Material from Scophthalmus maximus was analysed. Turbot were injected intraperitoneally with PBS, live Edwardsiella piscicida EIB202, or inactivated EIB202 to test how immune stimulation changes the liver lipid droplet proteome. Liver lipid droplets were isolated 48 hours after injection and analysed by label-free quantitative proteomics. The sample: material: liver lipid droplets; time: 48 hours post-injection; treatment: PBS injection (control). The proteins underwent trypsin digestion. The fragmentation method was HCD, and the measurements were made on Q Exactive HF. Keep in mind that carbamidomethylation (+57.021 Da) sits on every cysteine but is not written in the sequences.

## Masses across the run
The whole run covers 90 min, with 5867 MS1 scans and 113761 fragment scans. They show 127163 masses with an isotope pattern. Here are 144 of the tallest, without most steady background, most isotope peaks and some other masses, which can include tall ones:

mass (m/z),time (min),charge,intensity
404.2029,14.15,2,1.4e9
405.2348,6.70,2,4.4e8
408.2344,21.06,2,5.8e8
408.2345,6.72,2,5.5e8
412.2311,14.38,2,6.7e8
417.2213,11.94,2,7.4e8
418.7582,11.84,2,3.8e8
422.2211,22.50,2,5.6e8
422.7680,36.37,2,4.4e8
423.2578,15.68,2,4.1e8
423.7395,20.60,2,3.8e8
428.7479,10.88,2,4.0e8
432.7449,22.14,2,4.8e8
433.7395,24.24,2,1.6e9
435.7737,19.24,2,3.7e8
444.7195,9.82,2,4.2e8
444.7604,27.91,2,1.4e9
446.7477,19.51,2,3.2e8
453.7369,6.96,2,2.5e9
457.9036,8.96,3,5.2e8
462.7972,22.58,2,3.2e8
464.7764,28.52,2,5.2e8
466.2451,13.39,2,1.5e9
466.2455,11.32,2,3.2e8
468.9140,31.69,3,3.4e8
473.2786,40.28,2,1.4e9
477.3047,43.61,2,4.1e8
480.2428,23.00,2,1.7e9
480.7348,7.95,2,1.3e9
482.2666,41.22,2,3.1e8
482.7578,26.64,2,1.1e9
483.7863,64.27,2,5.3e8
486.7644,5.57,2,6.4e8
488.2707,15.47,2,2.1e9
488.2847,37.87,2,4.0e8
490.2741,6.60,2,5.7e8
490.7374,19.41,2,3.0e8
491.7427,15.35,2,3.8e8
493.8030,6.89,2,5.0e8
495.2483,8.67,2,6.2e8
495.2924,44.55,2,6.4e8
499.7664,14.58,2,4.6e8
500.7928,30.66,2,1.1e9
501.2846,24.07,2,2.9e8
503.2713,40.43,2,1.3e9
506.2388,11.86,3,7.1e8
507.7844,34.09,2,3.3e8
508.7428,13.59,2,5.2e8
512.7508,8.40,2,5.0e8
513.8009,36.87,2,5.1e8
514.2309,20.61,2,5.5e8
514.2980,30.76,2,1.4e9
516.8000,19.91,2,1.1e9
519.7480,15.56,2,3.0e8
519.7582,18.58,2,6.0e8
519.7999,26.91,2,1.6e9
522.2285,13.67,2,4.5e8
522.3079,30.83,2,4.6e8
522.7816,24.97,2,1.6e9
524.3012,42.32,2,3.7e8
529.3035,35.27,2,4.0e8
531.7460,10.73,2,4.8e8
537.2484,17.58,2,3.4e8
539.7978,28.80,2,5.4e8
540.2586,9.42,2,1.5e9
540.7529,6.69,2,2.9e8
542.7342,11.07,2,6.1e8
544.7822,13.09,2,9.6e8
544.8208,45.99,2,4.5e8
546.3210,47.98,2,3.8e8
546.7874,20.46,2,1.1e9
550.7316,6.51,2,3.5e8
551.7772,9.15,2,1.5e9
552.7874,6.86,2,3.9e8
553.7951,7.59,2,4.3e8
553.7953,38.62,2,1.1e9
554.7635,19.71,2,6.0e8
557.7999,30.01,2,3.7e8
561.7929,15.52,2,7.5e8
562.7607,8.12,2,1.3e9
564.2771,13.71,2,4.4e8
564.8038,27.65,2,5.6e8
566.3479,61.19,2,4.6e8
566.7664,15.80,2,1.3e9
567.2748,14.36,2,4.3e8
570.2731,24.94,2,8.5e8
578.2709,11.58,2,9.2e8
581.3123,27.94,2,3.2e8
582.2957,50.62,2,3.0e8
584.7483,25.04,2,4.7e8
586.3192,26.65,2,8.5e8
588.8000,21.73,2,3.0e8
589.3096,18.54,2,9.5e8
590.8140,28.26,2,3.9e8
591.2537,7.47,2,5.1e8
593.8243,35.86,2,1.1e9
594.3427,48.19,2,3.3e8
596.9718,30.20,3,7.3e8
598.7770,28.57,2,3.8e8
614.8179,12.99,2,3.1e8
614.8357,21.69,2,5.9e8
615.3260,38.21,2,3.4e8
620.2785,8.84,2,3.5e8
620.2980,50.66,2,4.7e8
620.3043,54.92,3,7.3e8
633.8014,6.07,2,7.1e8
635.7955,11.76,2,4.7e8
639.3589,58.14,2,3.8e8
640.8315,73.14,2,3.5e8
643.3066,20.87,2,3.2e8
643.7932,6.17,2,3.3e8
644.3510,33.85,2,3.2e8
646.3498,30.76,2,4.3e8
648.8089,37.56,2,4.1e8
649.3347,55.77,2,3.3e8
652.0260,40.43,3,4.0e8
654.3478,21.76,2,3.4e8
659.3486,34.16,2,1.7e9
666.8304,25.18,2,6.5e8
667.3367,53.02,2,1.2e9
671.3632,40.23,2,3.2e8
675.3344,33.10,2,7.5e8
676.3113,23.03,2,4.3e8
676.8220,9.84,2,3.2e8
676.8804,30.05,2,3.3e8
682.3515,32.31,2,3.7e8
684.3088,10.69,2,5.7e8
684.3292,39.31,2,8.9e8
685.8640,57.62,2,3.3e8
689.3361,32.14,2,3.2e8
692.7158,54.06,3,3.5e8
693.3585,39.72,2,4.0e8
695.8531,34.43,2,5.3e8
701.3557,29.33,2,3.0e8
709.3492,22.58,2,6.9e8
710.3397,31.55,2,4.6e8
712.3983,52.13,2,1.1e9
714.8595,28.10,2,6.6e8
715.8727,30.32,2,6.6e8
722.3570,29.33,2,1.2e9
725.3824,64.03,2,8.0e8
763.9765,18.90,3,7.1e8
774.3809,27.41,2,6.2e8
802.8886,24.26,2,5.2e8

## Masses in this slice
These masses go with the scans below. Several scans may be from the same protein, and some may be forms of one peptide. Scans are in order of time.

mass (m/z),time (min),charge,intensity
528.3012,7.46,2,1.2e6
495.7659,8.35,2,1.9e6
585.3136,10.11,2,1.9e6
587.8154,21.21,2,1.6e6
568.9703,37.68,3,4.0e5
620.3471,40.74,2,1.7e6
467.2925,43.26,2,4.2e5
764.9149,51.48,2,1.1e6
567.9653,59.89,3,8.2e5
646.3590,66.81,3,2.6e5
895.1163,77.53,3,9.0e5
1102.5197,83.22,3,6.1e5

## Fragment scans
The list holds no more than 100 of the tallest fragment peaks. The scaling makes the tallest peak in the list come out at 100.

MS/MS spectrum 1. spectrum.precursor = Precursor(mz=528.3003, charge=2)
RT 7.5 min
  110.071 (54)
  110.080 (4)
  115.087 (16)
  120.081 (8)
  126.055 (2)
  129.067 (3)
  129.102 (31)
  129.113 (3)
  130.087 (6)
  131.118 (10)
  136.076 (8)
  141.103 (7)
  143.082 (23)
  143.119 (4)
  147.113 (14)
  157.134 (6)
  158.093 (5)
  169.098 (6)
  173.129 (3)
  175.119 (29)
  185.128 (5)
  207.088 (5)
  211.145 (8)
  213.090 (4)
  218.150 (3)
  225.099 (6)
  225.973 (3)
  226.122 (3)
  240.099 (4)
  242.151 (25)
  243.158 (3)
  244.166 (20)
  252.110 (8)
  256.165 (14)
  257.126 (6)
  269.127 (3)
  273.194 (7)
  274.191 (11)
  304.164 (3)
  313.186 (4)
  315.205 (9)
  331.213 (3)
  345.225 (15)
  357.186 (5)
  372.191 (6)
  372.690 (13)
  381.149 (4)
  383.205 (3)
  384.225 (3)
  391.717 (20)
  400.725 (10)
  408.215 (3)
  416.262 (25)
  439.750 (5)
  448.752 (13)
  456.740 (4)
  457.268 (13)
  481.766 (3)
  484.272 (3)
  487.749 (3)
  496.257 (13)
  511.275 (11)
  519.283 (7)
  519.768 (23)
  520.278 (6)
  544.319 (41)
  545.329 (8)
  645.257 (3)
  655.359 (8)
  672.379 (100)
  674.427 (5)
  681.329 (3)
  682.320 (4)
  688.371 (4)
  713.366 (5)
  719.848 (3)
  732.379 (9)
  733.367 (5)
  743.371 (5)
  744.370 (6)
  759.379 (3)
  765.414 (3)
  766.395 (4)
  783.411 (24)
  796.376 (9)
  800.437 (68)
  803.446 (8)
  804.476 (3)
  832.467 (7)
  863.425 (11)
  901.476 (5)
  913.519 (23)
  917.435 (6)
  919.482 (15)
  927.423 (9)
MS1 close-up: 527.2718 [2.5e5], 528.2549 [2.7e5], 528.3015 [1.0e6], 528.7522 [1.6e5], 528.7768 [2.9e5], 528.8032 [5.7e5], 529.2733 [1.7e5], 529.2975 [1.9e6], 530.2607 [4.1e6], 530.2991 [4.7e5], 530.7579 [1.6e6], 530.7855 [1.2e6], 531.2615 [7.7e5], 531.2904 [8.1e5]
Marked peaks: 175.119 y1 +R | 274.191 y2 +V | 345.225 y3 +A | 416.262 y4 +A | 544.319 y5 +Q | 672.379 y6 +Q | 800.437 y7 +Q | 400.725 y7^2+ | 913.519 y8 +L | 457.268 y8^2+ | 143.082 b2 +AA | 256.165 b3 +L | 384.225 b4 +Q | 158.093 y1-NH3 | 655.359 y6-NH3 | 783.411 y7-NH3 | 448.752 y8-NH3^2+ | 484.272 y9-NH3^2+ | 115.087 a2 | 157.134 int(AL-CO) | 185.128 int(AL) | 242.151 int(LQ) | 257.126 int(QQ) | 313.186 int(ALQ) | 129.113 imm R
Leading candidate: AALQQQAAVR (prob. 99%)
Protein: RING-type E3 ubiquitin transferase (SMAX5B_020536, A0A2U9CQE3)

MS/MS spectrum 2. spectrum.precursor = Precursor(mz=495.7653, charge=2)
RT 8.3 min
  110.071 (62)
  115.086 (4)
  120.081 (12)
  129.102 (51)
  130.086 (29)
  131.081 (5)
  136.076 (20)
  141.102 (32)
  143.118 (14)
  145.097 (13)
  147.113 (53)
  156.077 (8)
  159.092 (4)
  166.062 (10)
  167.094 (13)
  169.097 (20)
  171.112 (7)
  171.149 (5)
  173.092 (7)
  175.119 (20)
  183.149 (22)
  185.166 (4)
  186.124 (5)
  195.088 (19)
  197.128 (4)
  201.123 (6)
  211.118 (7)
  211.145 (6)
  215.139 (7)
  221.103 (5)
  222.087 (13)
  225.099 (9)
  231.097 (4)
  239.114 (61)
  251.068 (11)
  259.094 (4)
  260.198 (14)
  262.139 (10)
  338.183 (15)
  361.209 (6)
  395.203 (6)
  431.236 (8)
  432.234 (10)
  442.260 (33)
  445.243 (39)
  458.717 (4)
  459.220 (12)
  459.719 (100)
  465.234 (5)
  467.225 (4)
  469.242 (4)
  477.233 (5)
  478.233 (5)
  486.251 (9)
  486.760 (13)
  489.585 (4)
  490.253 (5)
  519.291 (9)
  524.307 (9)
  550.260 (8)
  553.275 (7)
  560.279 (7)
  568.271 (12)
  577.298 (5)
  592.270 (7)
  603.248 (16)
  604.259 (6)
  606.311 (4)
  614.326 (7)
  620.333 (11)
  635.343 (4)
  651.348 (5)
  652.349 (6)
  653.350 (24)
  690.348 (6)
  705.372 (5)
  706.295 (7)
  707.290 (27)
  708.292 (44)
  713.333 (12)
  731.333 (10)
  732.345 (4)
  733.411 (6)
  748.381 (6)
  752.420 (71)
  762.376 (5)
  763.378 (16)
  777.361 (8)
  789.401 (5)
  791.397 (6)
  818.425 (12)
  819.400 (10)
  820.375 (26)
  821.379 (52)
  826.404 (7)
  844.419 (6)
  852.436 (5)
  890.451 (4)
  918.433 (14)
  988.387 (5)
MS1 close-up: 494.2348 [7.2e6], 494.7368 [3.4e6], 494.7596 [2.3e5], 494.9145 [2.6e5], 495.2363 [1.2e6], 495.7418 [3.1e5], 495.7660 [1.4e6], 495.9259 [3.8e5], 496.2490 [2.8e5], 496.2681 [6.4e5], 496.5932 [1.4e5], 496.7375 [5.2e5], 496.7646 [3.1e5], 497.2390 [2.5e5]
Marked peaks: 147.113 y1 +K | 260.198 y2 +L | 524.307 y4 +TY | 653.350 y5 +E | 752.420 y6 +V | 445.243 y7^2+ +H | 239.114 b2 +TH | 338.183 b3 +V | 467.225 b4 +E | 568.271 b5 +T | 731.333 b6 +Y | 844.419 b7 +L | 129.102 y1-H2O | 130.086 y1-NH3 | 635.343 y5-H2O | 221.103 b2-H2O | 550.260 b5-H2O | 826.404 b7-H2O | 211.118 a2 | 486.760 precursor-H2O^2+ | 110.071 imm H | 136.076 imm Y
Leading candidate: THVETYLK (prob. 99%)
Protein: RING-type E3 ubiquitin transferase (SMAX5B_020536, A0A2U9CQE3)

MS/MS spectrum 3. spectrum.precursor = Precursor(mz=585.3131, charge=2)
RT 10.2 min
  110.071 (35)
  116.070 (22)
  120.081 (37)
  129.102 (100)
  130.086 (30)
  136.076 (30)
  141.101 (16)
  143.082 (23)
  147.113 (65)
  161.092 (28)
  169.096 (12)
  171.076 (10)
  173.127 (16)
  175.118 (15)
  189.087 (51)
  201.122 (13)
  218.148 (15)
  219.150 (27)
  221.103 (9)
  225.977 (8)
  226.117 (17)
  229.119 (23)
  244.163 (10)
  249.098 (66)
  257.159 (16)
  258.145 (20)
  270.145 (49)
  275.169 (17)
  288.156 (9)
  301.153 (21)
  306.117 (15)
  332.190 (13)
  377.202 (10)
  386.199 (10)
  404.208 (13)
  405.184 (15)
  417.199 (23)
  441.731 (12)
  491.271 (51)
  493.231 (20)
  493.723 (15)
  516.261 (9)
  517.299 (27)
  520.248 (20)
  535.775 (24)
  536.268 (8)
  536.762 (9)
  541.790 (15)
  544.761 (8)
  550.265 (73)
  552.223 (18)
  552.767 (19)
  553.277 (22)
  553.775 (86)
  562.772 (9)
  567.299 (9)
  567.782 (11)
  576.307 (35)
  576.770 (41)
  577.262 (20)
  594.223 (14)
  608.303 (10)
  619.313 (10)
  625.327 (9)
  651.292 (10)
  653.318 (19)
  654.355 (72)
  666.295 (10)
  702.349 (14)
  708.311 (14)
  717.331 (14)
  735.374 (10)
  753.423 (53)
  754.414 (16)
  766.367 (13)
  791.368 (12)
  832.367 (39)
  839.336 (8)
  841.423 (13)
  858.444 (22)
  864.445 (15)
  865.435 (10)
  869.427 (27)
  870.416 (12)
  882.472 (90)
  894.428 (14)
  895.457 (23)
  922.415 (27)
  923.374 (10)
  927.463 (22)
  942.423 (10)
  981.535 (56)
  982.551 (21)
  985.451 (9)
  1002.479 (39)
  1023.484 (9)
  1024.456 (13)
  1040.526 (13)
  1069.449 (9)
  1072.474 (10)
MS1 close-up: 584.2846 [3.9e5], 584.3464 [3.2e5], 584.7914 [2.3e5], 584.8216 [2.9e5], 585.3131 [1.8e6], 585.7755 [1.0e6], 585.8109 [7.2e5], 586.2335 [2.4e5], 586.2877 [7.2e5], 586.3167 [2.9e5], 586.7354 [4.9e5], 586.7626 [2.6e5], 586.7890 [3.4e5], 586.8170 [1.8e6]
Marked peaks: 147.113 y1 +K | 275.169 y2 +Q | 404.208 y3 +E | 517.299 y4 +L | 654.355 y5 +H | 753.423 y6 +V | 882.472 y7 +E | 441.731 y7^2+ | 981.535 y8 +V | 491.271 y8^2+ | 541.790 y9^2+ +T | 189.087 b2 +ST | 288.156 b3 +V | 417.199 b4 +E | 516.261 b5 +V | 653.318 b6 +H | 895.457 b8 +LE | 129.102 y1-H2O | 130.086 y1-NH3 | 257.159 y2-H2O | 258.145 y2-NH3 | 386.199 y3-H2O | 864.445 y7-H2O | 865.435 y7-NH3 | 171.076 b2-H2O | 270.145 b3-H2O | 161.092 a2 | 625.327 a6 | 576.307 precursor-H2O^2+ | 110.071 imm H
Leading candidate: STVEVHLEQK (prob. 99%)
Protein: RING-type E3 ubiquitin transferase (SMAX5B_020536, A0A2U9CQE3)
Further peaks fit a co-eluting peptide: APGIDTEGPDAK, charge 2, m/z 585.79; its peaks: 169.096 b2 | 218.148 y2 | 226.117 b3 | 832.367 y8 | 1002.479 y10 | 1024.456 b11

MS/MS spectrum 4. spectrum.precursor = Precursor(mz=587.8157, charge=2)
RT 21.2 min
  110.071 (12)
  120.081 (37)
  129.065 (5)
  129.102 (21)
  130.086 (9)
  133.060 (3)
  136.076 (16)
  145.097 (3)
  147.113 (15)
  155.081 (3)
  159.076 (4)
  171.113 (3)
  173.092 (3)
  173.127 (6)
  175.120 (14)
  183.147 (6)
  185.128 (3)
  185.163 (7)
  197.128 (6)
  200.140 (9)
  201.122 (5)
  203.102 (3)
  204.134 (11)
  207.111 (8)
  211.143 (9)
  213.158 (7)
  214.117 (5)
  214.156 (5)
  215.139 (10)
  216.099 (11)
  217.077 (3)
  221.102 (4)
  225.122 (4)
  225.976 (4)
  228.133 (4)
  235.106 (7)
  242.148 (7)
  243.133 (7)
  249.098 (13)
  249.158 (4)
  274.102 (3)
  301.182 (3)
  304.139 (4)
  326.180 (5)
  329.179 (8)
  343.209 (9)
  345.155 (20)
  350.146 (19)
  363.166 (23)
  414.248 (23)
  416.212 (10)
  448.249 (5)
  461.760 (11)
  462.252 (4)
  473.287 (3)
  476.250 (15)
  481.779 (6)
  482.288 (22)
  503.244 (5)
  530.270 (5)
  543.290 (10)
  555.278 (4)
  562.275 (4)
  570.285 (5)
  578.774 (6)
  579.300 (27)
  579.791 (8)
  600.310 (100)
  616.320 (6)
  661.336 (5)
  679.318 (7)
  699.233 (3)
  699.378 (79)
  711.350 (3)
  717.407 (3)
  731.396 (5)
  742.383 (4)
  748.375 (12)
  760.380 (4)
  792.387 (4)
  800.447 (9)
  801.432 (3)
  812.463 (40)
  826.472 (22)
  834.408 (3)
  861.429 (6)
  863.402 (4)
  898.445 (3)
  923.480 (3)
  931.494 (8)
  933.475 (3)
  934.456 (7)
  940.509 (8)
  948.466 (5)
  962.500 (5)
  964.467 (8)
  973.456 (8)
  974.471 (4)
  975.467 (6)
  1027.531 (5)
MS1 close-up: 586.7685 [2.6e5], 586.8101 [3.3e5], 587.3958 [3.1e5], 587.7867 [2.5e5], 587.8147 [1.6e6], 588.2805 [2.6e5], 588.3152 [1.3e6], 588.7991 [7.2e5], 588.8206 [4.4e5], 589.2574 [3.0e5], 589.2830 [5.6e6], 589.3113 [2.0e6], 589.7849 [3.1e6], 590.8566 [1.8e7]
Marked peaks: 175.120 y1 +R | 343.209 y3 +PA | 414.248 y4 +A | 543.290 y5 +E | 600.310 y6 +G | 699.378 y7 +V | 812.463 y8 +L | 235.106 b2 +FS | 363.166 b3 +Q | 476.250 b4 +L | 326.180 y3-NH3 | 461.760 y9-H2O^2+ | 462.252 y9-NH3^2+ | 345.155 b3-H2O | 207.111 a2 | 579.300 precursor-NH3^2+ | 185.163 int(LV-CO) | 213.158 int(LV) | 214.156 int(QL-CO) | 216.099 int(SQ) | 242.148 int(QL) | 120.081 imm F
Leading candidate: FSQLVGEAPAR (prob. 99%)
Protein: RING-type E3 ubiquitin transferase (SMAX5B_020536, A0A2U9CQE3)

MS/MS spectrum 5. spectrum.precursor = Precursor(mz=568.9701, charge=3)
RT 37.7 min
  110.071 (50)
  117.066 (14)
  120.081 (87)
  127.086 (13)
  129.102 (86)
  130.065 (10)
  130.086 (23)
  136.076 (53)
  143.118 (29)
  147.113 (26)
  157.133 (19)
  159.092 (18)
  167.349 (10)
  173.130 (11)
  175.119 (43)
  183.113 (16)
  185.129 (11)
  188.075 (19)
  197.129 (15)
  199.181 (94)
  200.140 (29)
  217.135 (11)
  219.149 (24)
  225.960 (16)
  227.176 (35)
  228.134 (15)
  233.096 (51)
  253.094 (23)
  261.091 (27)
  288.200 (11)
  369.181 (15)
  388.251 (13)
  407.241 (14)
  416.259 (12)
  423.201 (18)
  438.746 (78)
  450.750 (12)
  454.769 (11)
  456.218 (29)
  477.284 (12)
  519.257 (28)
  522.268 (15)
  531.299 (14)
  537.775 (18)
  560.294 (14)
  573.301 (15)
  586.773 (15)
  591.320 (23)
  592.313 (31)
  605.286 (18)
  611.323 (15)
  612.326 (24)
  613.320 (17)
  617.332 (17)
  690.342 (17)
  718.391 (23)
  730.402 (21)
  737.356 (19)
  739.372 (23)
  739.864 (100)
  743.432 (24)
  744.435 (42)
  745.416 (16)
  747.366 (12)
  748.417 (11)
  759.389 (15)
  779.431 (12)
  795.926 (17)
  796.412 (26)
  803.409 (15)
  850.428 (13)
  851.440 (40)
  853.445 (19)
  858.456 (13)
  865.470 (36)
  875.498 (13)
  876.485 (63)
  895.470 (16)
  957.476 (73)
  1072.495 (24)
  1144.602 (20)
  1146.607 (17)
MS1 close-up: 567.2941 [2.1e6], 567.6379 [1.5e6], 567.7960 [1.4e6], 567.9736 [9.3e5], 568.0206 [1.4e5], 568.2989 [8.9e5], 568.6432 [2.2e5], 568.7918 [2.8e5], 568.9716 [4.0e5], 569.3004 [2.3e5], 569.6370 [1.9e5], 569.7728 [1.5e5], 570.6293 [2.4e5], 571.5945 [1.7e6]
Marked peaks: 175.119 y1 +R | 288.200 y2 +I | 416.259 y3 +Q | 531.299 y4 +D | 957.476 y8 | 1072.495 y9 +D | 605.286 y10^2+ +H | 690.342 y12^2+ +GI | 739.864 y13^2+ +V | 796.412 y14^2+ +I | 227.176 b2 +LI | 613.320 y5-NH3 | 199.181 a2 | 407.241 int(VGIH) | 423.201 int(GIHD) | 110.071 imm H
Leading candidate: LIVGIHDPDDVDQIR (prob. 99%)
Protein: VWFA domain-containing protein (F2P81_016601, A0A6A4SA25)

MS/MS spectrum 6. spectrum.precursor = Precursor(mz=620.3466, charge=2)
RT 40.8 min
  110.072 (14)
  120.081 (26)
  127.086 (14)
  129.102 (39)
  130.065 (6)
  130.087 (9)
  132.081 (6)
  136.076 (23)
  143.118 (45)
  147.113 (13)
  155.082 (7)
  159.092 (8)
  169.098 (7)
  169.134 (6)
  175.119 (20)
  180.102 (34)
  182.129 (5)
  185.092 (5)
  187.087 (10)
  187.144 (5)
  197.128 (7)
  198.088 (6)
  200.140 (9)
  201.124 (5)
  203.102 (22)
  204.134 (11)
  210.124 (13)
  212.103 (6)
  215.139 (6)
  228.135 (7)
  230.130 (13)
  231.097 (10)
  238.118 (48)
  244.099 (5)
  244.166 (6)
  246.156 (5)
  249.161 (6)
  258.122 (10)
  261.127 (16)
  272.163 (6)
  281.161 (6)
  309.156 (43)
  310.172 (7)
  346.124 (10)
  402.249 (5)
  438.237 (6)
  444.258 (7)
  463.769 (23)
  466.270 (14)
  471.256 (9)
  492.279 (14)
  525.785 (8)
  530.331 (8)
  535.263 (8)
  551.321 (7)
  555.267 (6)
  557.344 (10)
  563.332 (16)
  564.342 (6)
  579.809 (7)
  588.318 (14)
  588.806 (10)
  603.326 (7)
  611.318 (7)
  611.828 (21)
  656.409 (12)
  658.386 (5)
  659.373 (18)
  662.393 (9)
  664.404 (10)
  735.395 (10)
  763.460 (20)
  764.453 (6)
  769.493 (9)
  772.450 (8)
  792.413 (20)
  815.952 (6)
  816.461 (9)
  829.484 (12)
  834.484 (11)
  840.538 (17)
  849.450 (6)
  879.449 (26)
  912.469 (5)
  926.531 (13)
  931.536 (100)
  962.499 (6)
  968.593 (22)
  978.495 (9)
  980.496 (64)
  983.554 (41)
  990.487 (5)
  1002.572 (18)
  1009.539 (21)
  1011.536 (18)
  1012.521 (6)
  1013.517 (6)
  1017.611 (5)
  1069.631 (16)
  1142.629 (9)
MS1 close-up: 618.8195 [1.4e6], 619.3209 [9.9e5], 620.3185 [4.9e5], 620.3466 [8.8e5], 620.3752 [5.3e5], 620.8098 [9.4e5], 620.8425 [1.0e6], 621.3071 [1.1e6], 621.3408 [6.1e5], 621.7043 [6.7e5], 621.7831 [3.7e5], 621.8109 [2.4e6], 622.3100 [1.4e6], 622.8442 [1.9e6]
Marked peaks: 147.113 y1 +K | 204.134 y2 +G | 659.373 y6 | 438.237 y8^2+ +ES | 1012.521 y9 +H | 129.102 y1-H2O | 130.087 y1-NH3 | 962.499 b8-NH3 | 611.828 precursor-NH3^2+ | 110.072 imm H | 1013.517 y9 M+1
Leading candidate: KVHESIERGGK (prob. 45%)
Protein: Integrator complex subunit 11 (INTS11, A0A8D3D289), if the peptide is right

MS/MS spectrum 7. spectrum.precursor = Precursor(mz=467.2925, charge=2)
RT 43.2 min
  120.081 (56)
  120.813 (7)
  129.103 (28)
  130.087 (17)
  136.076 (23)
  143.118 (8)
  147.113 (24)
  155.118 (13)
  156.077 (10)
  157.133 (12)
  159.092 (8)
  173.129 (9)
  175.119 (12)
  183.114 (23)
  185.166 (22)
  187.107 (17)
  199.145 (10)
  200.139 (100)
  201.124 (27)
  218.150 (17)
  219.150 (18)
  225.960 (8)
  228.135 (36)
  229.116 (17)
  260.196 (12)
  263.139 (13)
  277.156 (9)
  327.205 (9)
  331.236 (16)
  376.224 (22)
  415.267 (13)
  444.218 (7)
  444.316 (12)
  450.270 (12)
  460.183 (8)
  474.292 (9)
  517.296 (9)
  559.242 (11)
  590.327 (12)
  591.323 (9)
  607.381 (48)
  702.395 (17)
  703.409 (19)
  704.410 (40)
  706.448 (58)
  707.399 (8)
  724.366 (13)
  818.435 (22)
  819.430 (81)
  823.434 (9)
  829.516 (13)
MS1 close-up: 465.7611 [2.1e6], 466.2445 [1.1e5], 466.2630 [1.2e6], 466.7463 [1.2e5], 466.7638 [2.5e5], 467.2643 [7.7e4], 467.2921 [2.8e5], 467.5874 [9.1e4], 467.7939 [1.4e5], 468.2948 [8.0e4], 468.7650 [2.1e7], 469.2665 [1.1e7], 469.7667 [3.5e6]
Marked peaks: 147.113 y1 +K | 218.150 y2 +A | 331.236 y3 +I | 444.316 y4 +L | 607.381 y5 +Y | 706.448 y6 +V | 228.135 b2 +NL | 327.205 b3 +V | 129.103 y1-H2O | 130.087 y1-NH3 | 201.124 y2-NH3 | 200.139 a2 | 376.224 int(LVY) | 136.076 imm Y
Leading candidate: NLVYLIAK (prob. 99%)
Protein: Putative alpha-L-iduronidase (SMAX5B_018736, A0A2U9BQS0)

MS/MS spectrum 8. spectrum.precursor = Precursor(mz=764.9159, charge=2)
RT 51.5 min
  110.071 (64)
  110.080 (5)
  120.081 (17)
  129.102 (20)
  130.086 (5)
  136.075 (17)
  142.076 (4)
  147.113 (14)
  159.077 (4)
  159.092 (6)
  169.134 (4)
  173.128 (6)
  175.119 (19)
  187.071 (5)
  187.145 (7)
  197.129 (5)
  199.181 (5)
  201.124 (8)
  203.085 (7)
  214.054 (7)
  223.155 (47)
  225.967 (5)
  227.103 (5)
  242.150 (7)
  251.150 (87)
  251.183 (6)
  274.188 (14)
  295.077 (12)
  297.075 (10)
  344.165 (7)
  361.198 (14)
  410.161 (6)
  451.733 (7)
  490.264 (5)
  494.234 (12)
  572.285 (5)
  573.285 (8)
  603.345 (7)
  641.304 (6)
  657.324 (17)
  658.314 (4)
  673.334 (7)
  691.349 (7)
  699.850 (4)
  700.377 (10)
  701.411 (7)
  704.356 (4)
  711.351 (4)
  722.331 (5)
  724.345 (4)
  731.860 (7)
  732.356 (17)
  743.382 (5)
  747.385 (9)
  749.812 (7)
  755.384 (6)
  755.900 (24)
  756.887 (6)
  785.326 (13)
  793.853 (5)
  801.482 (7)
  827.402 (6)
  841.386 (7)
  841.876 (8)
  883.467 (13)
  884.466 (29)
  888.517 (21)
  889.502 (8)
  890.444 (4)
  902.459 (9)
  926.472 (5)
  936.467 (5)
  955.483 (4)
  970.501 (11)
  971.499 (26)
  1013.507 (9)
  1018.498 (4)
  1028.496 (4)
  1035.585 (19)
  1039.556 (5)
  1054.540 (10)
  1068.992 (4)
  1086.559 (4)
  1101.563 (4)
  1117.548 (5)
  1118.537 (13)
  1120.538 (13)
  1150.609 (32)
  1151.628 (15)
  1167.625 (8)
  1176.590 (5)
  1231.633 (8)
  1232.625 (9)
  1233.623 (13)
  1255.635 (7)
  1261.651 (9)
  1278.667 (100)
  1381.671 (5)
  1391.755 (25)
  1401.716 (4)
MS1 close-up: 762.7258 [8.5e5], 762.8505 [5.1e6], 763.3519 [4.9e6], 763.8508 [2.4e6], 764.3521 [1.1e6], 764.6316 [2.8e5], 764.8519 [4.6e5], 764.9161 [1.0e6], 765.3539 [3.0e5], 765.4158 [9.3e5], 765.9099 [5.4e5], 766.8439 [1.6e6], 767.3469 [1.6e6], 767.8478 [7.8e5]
Marked peaks: 175.119 y1 +R | 274.188 y2 +V | 490.264 y4 +SE | 603.345 y5 +L | 801.482 y7 +VV | 888.517 y8 +S | 1035.585 y9 +F | 1150.609 y10 +D | 1278.667 y11 +Q | 1391.755 y12 +L | 251.150 b2 +HL | 494.234 b4 +QD | 641.304 b5 +F | 827.402 b7 +SV | 926.472 b8 +V | 1039.556 b9 +L | 1255.635 b11 +SE | 1261.651 y11-NH3 | 361.198 b3-H2O | 223.155 a2 | 755.900 precursor-H2O^2+ | 173.128 int(LS-CO) | 201.124 int(LS) | 242.150 int(LQ) | 110.071 imm H | 120.081 imm F
Leading candidate: HLQDFSVVLSEVR (prob. 90%)
Protein: RING-type E3 ubiquitin transferase (SMAX5B_020536, A0A2U9CQE3)

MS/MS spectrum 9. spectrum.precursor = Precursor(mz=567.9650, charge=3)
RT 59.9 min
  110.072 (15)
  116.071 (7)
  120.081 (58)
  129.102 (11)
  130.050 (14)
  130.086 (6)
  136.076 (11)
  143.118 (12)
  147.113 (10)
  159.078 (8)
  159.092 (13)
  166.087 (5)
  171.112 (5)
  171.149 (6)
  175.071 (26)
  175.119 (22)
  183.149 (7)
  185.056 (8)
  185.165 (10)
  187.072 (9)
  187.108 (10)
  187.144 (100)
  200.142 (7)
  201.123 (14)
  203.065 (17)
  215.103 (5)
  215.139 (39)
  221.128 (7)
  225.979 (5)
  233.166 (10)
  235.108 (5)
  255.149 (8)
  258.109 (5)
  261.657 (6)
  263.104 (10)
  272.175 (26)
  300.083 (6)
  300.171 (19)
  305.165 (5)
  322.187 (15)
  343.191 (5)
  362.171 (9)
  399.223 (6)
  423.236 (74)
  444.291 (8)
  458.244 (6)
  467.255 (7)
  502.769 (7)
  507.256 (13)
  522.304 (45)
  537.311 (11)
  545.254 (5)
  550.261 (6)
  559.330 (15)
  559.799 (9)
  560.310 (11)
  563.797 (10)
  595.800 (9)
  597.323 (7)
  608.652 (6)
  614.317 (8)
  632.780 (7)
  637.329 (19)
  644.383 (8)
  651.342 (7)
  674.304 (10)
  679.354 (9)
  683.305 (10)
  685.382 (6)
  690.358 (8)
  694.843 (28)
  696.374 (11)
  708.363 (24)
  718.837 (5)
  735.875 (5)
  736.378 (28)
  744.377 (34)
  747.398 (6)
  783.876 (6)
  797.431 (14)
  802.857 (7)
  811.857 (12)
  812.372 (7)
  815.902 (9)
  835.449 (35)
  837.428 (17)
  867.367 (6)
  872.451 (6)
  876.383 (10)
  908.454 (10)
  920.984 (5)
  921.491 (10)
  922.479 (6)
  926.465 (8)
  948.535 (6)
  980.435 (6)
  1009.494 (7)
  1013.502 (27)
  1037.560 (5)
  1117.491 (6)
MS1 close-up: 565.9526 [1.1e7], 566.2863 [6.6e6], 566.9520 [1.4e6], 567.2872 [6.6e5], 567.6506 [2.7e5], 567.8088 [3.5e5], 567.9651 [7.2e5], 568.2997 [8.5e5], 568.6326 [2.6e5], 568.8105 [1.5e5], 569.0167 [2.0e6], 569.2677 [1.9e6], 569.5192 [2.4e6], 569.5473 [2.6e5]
Marked peaks: 175.119 y1 +R | 444.291 y4 +GLV | 559.330 y5 +N(+0.98) | 696.374 y6 +H | 797.431 y7 +T | 399.223 y7^2+ | 926.465 y8 +E | 1013.502 y9 +S | 507.256 y9^2+ | 563.797 y10^2+ +L | 637.329 y11^2+ +F | 694.843 y12^2+ +D | 744.377 y13^2+ +V | 215.139 b2 +TL | 679.354 y6-NH3 | 908.454 y8-H2O | 735.875 y13-NH3^2+ | 187.144 a2 | 362.171 int(VDF) | 110.072 imm H | 120.081 imm F
Leading candidate: TLVDFLSETHN(+0.98)GLVR (prob. 98%)
Protein: RING-type E3 ubiquitin transferase (SMAX5B_020536, A0A2U9CQE3)

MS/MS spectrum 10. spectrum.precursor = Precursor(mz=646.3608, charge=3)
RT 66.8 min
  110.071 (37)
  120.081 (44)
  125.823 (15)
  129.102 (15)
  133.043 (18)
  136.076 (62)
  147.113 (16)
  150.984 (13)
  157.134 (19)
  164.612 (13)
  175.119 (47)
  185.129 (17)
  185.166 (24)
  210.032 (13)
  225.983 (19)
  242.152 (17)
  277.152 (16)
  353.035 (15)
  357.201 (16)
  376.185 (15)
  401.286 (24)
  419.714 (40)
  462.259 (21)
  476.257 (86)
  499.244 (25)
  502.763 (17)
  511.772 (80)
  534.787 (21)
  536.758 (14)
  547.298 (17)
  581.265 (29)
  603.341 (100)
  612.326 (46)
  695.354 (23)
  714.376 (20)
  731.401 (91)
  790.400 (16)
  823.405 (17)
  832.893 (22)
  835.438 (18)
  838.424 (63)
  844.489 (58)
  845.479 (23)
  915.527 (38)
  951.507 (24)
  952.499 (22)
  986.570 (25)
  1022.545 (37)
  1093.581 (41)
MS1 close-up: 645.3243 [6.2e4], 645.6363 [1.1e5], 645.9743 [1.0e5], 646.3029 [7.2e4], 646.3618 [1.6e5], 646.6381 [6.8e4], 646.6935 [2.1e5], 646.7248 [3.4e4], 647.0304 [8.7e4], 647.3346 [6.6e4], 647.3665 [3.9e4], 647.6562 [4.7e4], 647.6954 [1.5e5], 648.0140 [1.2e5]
Marked peaks: 175.119 y1 +R | 401.286 y3 +LL | 603.341 y5 +SD | 731.401 y6 +Q | 844.489 y7 +L | 915.527 y8 +A | 986.570 y9 +A | 499.244 b4 | 612.326 b5 +L | 838.424 b7 +PE | 419.714 b7^2+ | 951.507 b8 +L | 476.257 b8^2+ | 1022.545 b9 +A | 511.772 b9^2+ | 1093.581 b10 +A | 547.298 b10^2+ | 714.376 y6-NH3 | 357.201 y6-H2O^2+ | 502.763 b9-H2O^2+ | 157.134 int(LA-CO) | 185.129 int(LA) | 242.152 int(LQ) | 110.071 imm H
Leading candidate: (-17.03)-QLHHLPELAALQSDLLR (prob. 99%)
Protein: RING-type E3 ubiquitin transferase (SMAX5B_020536, A0A2U9CQE3)

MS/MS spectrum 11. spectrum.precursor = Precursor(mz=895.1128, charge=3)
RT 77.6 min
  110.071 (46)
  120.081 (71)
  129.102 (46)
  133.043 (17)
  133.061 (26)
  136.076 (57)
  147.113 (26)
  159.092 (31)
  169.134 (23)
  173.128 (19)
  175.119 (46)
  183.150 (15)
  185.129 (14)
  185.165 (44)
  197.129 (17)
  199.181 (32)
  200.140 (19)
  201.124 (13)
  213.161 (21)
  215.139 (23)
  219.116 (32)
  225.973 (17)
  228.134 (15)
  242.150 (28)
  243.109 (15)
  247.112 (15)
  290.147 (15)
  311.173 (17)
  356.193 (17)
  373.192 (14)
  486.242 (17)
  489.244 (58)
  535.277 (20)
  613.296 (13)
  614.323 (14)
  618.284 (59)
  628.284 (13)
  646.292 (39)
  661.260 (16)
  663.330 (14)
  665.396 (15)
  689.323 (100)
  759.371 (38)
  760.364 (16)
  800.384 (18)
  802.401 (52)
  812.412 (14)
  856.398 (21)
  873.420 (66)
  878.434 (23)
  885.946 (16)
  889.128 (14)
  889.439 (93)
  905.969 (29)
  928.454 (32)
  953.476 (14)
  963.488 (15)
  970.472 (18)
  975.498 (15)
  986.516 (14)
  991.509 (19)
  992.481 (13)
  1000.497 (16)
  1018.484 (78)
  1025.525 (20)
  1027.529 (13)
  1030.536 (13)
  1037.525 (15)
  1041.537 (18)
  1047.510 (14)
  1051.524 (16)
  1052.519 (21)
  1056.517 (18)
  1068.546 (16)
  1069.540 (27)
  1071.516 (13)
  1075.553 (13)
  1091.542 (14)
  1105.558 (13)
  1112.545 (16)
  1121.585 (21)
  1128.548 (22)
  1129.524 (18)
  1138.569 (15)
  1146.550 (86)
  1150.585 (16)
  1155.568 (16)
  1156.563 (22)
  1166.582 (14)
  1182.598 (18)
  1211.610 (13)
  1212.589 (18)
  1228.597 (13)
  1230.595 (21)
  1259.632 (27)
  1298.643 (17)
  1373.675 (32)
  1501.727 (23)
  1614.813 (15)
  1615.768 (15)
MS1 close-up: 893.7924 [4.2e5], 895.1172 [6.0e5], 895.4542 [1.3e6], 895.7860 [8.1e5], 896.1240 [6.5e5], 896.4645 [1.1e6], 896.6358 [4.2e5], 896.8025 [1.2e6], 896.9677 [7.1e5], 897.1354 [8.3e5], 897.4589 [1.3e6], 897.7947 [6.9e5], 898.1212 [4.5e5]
Marked peaks: 175.119 y1 +R | 290.147 y2 +D | 489.244 y4 +AQ | 618.284 y5 +E | 689.323 y6 +A | 802.401 y7 +L | 889.439 y8 +S | 1018.484 y9 +E | 1146.550 y10 +Q | 1259.632 y11 +L | 1373.675 y12 +N | 1501.727 y13 +Q | 1614.813 y14 +L | 905.969 y16^2+ +PV | 213.161 b2 +LV | 373.192 b3 +C | 646.292 b6 +DSA | 759.371 b7 +I | 873.420 b8 +N | 970.472 b9 +P | 1069.540 b10 +V | 1128.548 y10-H2O | 1129.524 y10-NH3 | 628.284 b6-H2O | 856.398 b8-NH3 | 1051.524 b10-H2O | 1052.519 b10-NH3 | 185.165 a2 | 1041.537 a10 | 889.128 precursor-H2O^3+ | 169.134 int(PV-CO) | 173.128 int(SL-CO) | 185.129 int(AI) | 197.129 int(PV) | 200.140 int(IN-CO) | 201.124 int(SL) | 228.134 int(IN) | 242.150 int(LQ) | 243.109 int(QN) | 311.173 int(NPV) | 356.193 int(LQN) | 665.396 int(PVLQNL) | 133.043 imm C(cam)
Leading candidate: LVCDSAINPVLQNLQESLAEAQDR (prob. 99%)
Protein: RING-type E3 ubiquitin transferase (SMAX5B_020536, A0A2U9CQE3)

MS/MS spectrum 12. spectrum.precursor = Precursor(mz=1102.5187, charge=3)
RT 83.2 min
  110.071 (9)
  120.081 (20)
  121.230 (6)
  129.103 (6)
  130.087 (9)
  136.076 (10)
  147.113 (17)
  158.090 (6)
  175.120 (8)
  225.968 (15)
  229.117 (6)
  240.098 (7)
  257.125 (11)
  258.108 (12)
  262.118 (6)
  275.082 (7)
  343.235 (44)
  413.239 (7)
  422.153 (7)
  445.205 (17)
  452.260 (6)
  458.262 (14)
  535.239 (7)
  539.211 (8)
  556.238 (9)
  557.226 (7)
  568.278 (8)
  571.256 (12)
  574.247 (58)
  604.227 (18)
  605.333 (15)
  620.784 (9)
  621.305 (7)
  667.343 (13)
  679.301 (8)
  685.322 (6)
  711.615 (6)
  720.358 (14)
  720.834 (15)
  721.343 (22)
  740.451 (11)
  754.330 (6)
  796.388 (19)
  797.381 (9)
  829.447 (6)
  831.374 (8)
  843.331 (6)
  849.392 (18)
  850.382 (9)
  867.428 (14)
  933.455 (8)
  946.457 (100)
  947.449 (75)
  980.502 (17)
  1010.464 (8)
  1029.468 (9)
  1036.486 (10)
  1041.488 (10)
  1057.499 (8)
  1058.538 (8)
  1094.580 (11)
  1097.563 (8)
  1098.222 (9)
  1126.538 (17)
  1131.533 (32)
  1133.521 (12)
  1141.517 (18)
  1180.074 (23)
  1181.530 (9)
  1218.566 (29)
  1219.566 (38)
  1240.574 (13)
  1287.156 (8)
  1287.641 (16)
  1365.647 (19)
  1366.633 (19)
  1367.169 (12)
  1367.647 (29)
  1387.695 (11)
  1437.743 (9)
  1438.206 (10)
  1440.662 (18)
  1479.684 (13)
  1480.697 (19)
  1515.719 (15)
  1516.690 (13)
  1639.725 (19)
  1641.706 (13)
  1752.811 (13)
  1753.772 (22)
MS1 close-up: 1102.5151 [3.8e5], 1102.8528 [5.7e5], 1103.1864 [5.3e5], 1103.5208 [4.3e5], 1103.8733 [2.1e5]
Marked peaks: 147.113 y1 +K | 343.235 y3 +PV | 458.262 y4 +D | 605.333 y5 +F | 720.358 y6 +D | 849.392 y7 +E | 946.457 y8 +P | 1131.533 y10 +GQ | 1218.566 y11 +S | 1365.647 y12 +F | 1479.684 y13 +N | 1639.725 y14 +C | 1752.811 y15 +L | 933.455 y16^2+ +I | 1366.633 y25^2+ | 445.205 b4 | 574.247 b5 +E | 1141.517 b11 | 1240.574 b12 +V | 1440.662 b14 +EA | 129.103 y1-H2O | 130.087 y1-NH3 | 831.374 y7-H2O | 1057.499 y9-NH3 | 556.238 b5-H2O | 557.226 b5-NH3 | 229.117 int(VE) | 240.098 int(QE-H2O) | 257.125 int(QQ) | 258.108 int(QE) | 262.118 int(NF) | 275.082 int(CN) | 413.239 int(LVEA) | 422.153 int(CNF) | 604.227 int(PEDFD) | 120.081 imm F | 1219.566 y11 M+1 | 1480.697 y13 M+1
Leading candidate: STQQEPDGGQLVEAILCNFSGQPEDFDPVK (prob. 99%)
Protein: RING-type E3 ubiquitin transferase (SMAX5B_020536, A0A2U9CQE3)

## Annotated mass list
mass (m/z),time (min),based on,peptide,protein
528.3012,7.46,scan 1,AALQQQAAVR,RING-type E3 ubiquitin transferase (A0A2U9CQE3)
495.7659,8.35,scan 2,THVETYLK,RING-type E3 ubiquitin transferase (A0A2U9CQE3)
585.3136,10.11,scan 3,STVEVHLEQK,RING-type E3 ubiquitin transferase (A0A2U9CQE3)
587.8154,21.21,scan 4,FSQLVGEAPAR,RING-type E3 ubiquitin transferase (A0A2U9CQE3)
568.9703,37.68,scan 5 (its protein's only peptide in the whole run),LIVGIHDPDDVDQIR,VWFA domain-containing protein (A0A6A4SA25) (rests on one peptide)
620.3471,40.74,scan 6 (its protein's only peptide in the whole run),KVHESIERGGK (only a guess),"INTS11, if the peptide is right (rests on one peptide)"
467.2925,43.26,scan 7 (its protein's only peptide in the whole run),NLVYLIAK,Putative alpha-L-iduronidase (A0A2U9BQS0) (rests on one peptide)
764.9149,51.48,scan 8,HLQDFSVVLSEVR,RING-type E3 ubiquitin transferase (A0A2U9CQE3)
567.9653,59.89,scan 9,TLVDFLSETHN(+0.98)GLVR,RING-type E3 ubiquitin transferase (A0A2U9CQE3)
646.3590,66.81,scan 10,(-17.03)-QLHHLPELAALQSDLLR,RING-type E3 ubiquitin transferase (A0A2U9CQE3)
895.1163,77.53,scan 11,LVCDSAINPVLQNLQESLAEAQDR,RING-type E3 ubiquitin transferase (A0A2U9CQE3)
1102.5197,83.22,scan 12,STQQEPDGGQLVEAILCNFSGQPEDFDPVK,RING-type E3 ubiquitin transferase (A0A2U9CQE3)

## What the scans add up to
- Scans 1, 2, 3, 4, 8, 9, 10, 11 and 12: 9 peptides of RING-type E3 ubiquitin transferase (SMAX5B_020536, A0A2U9CQE3). These scans cover residues 2713-2742, 3745-3754, 3832-3839, 4351-4374, 4423-4433, 4451-4467, 4555-4569, 4656-4668 and 4831-4840 of its 4873 residues.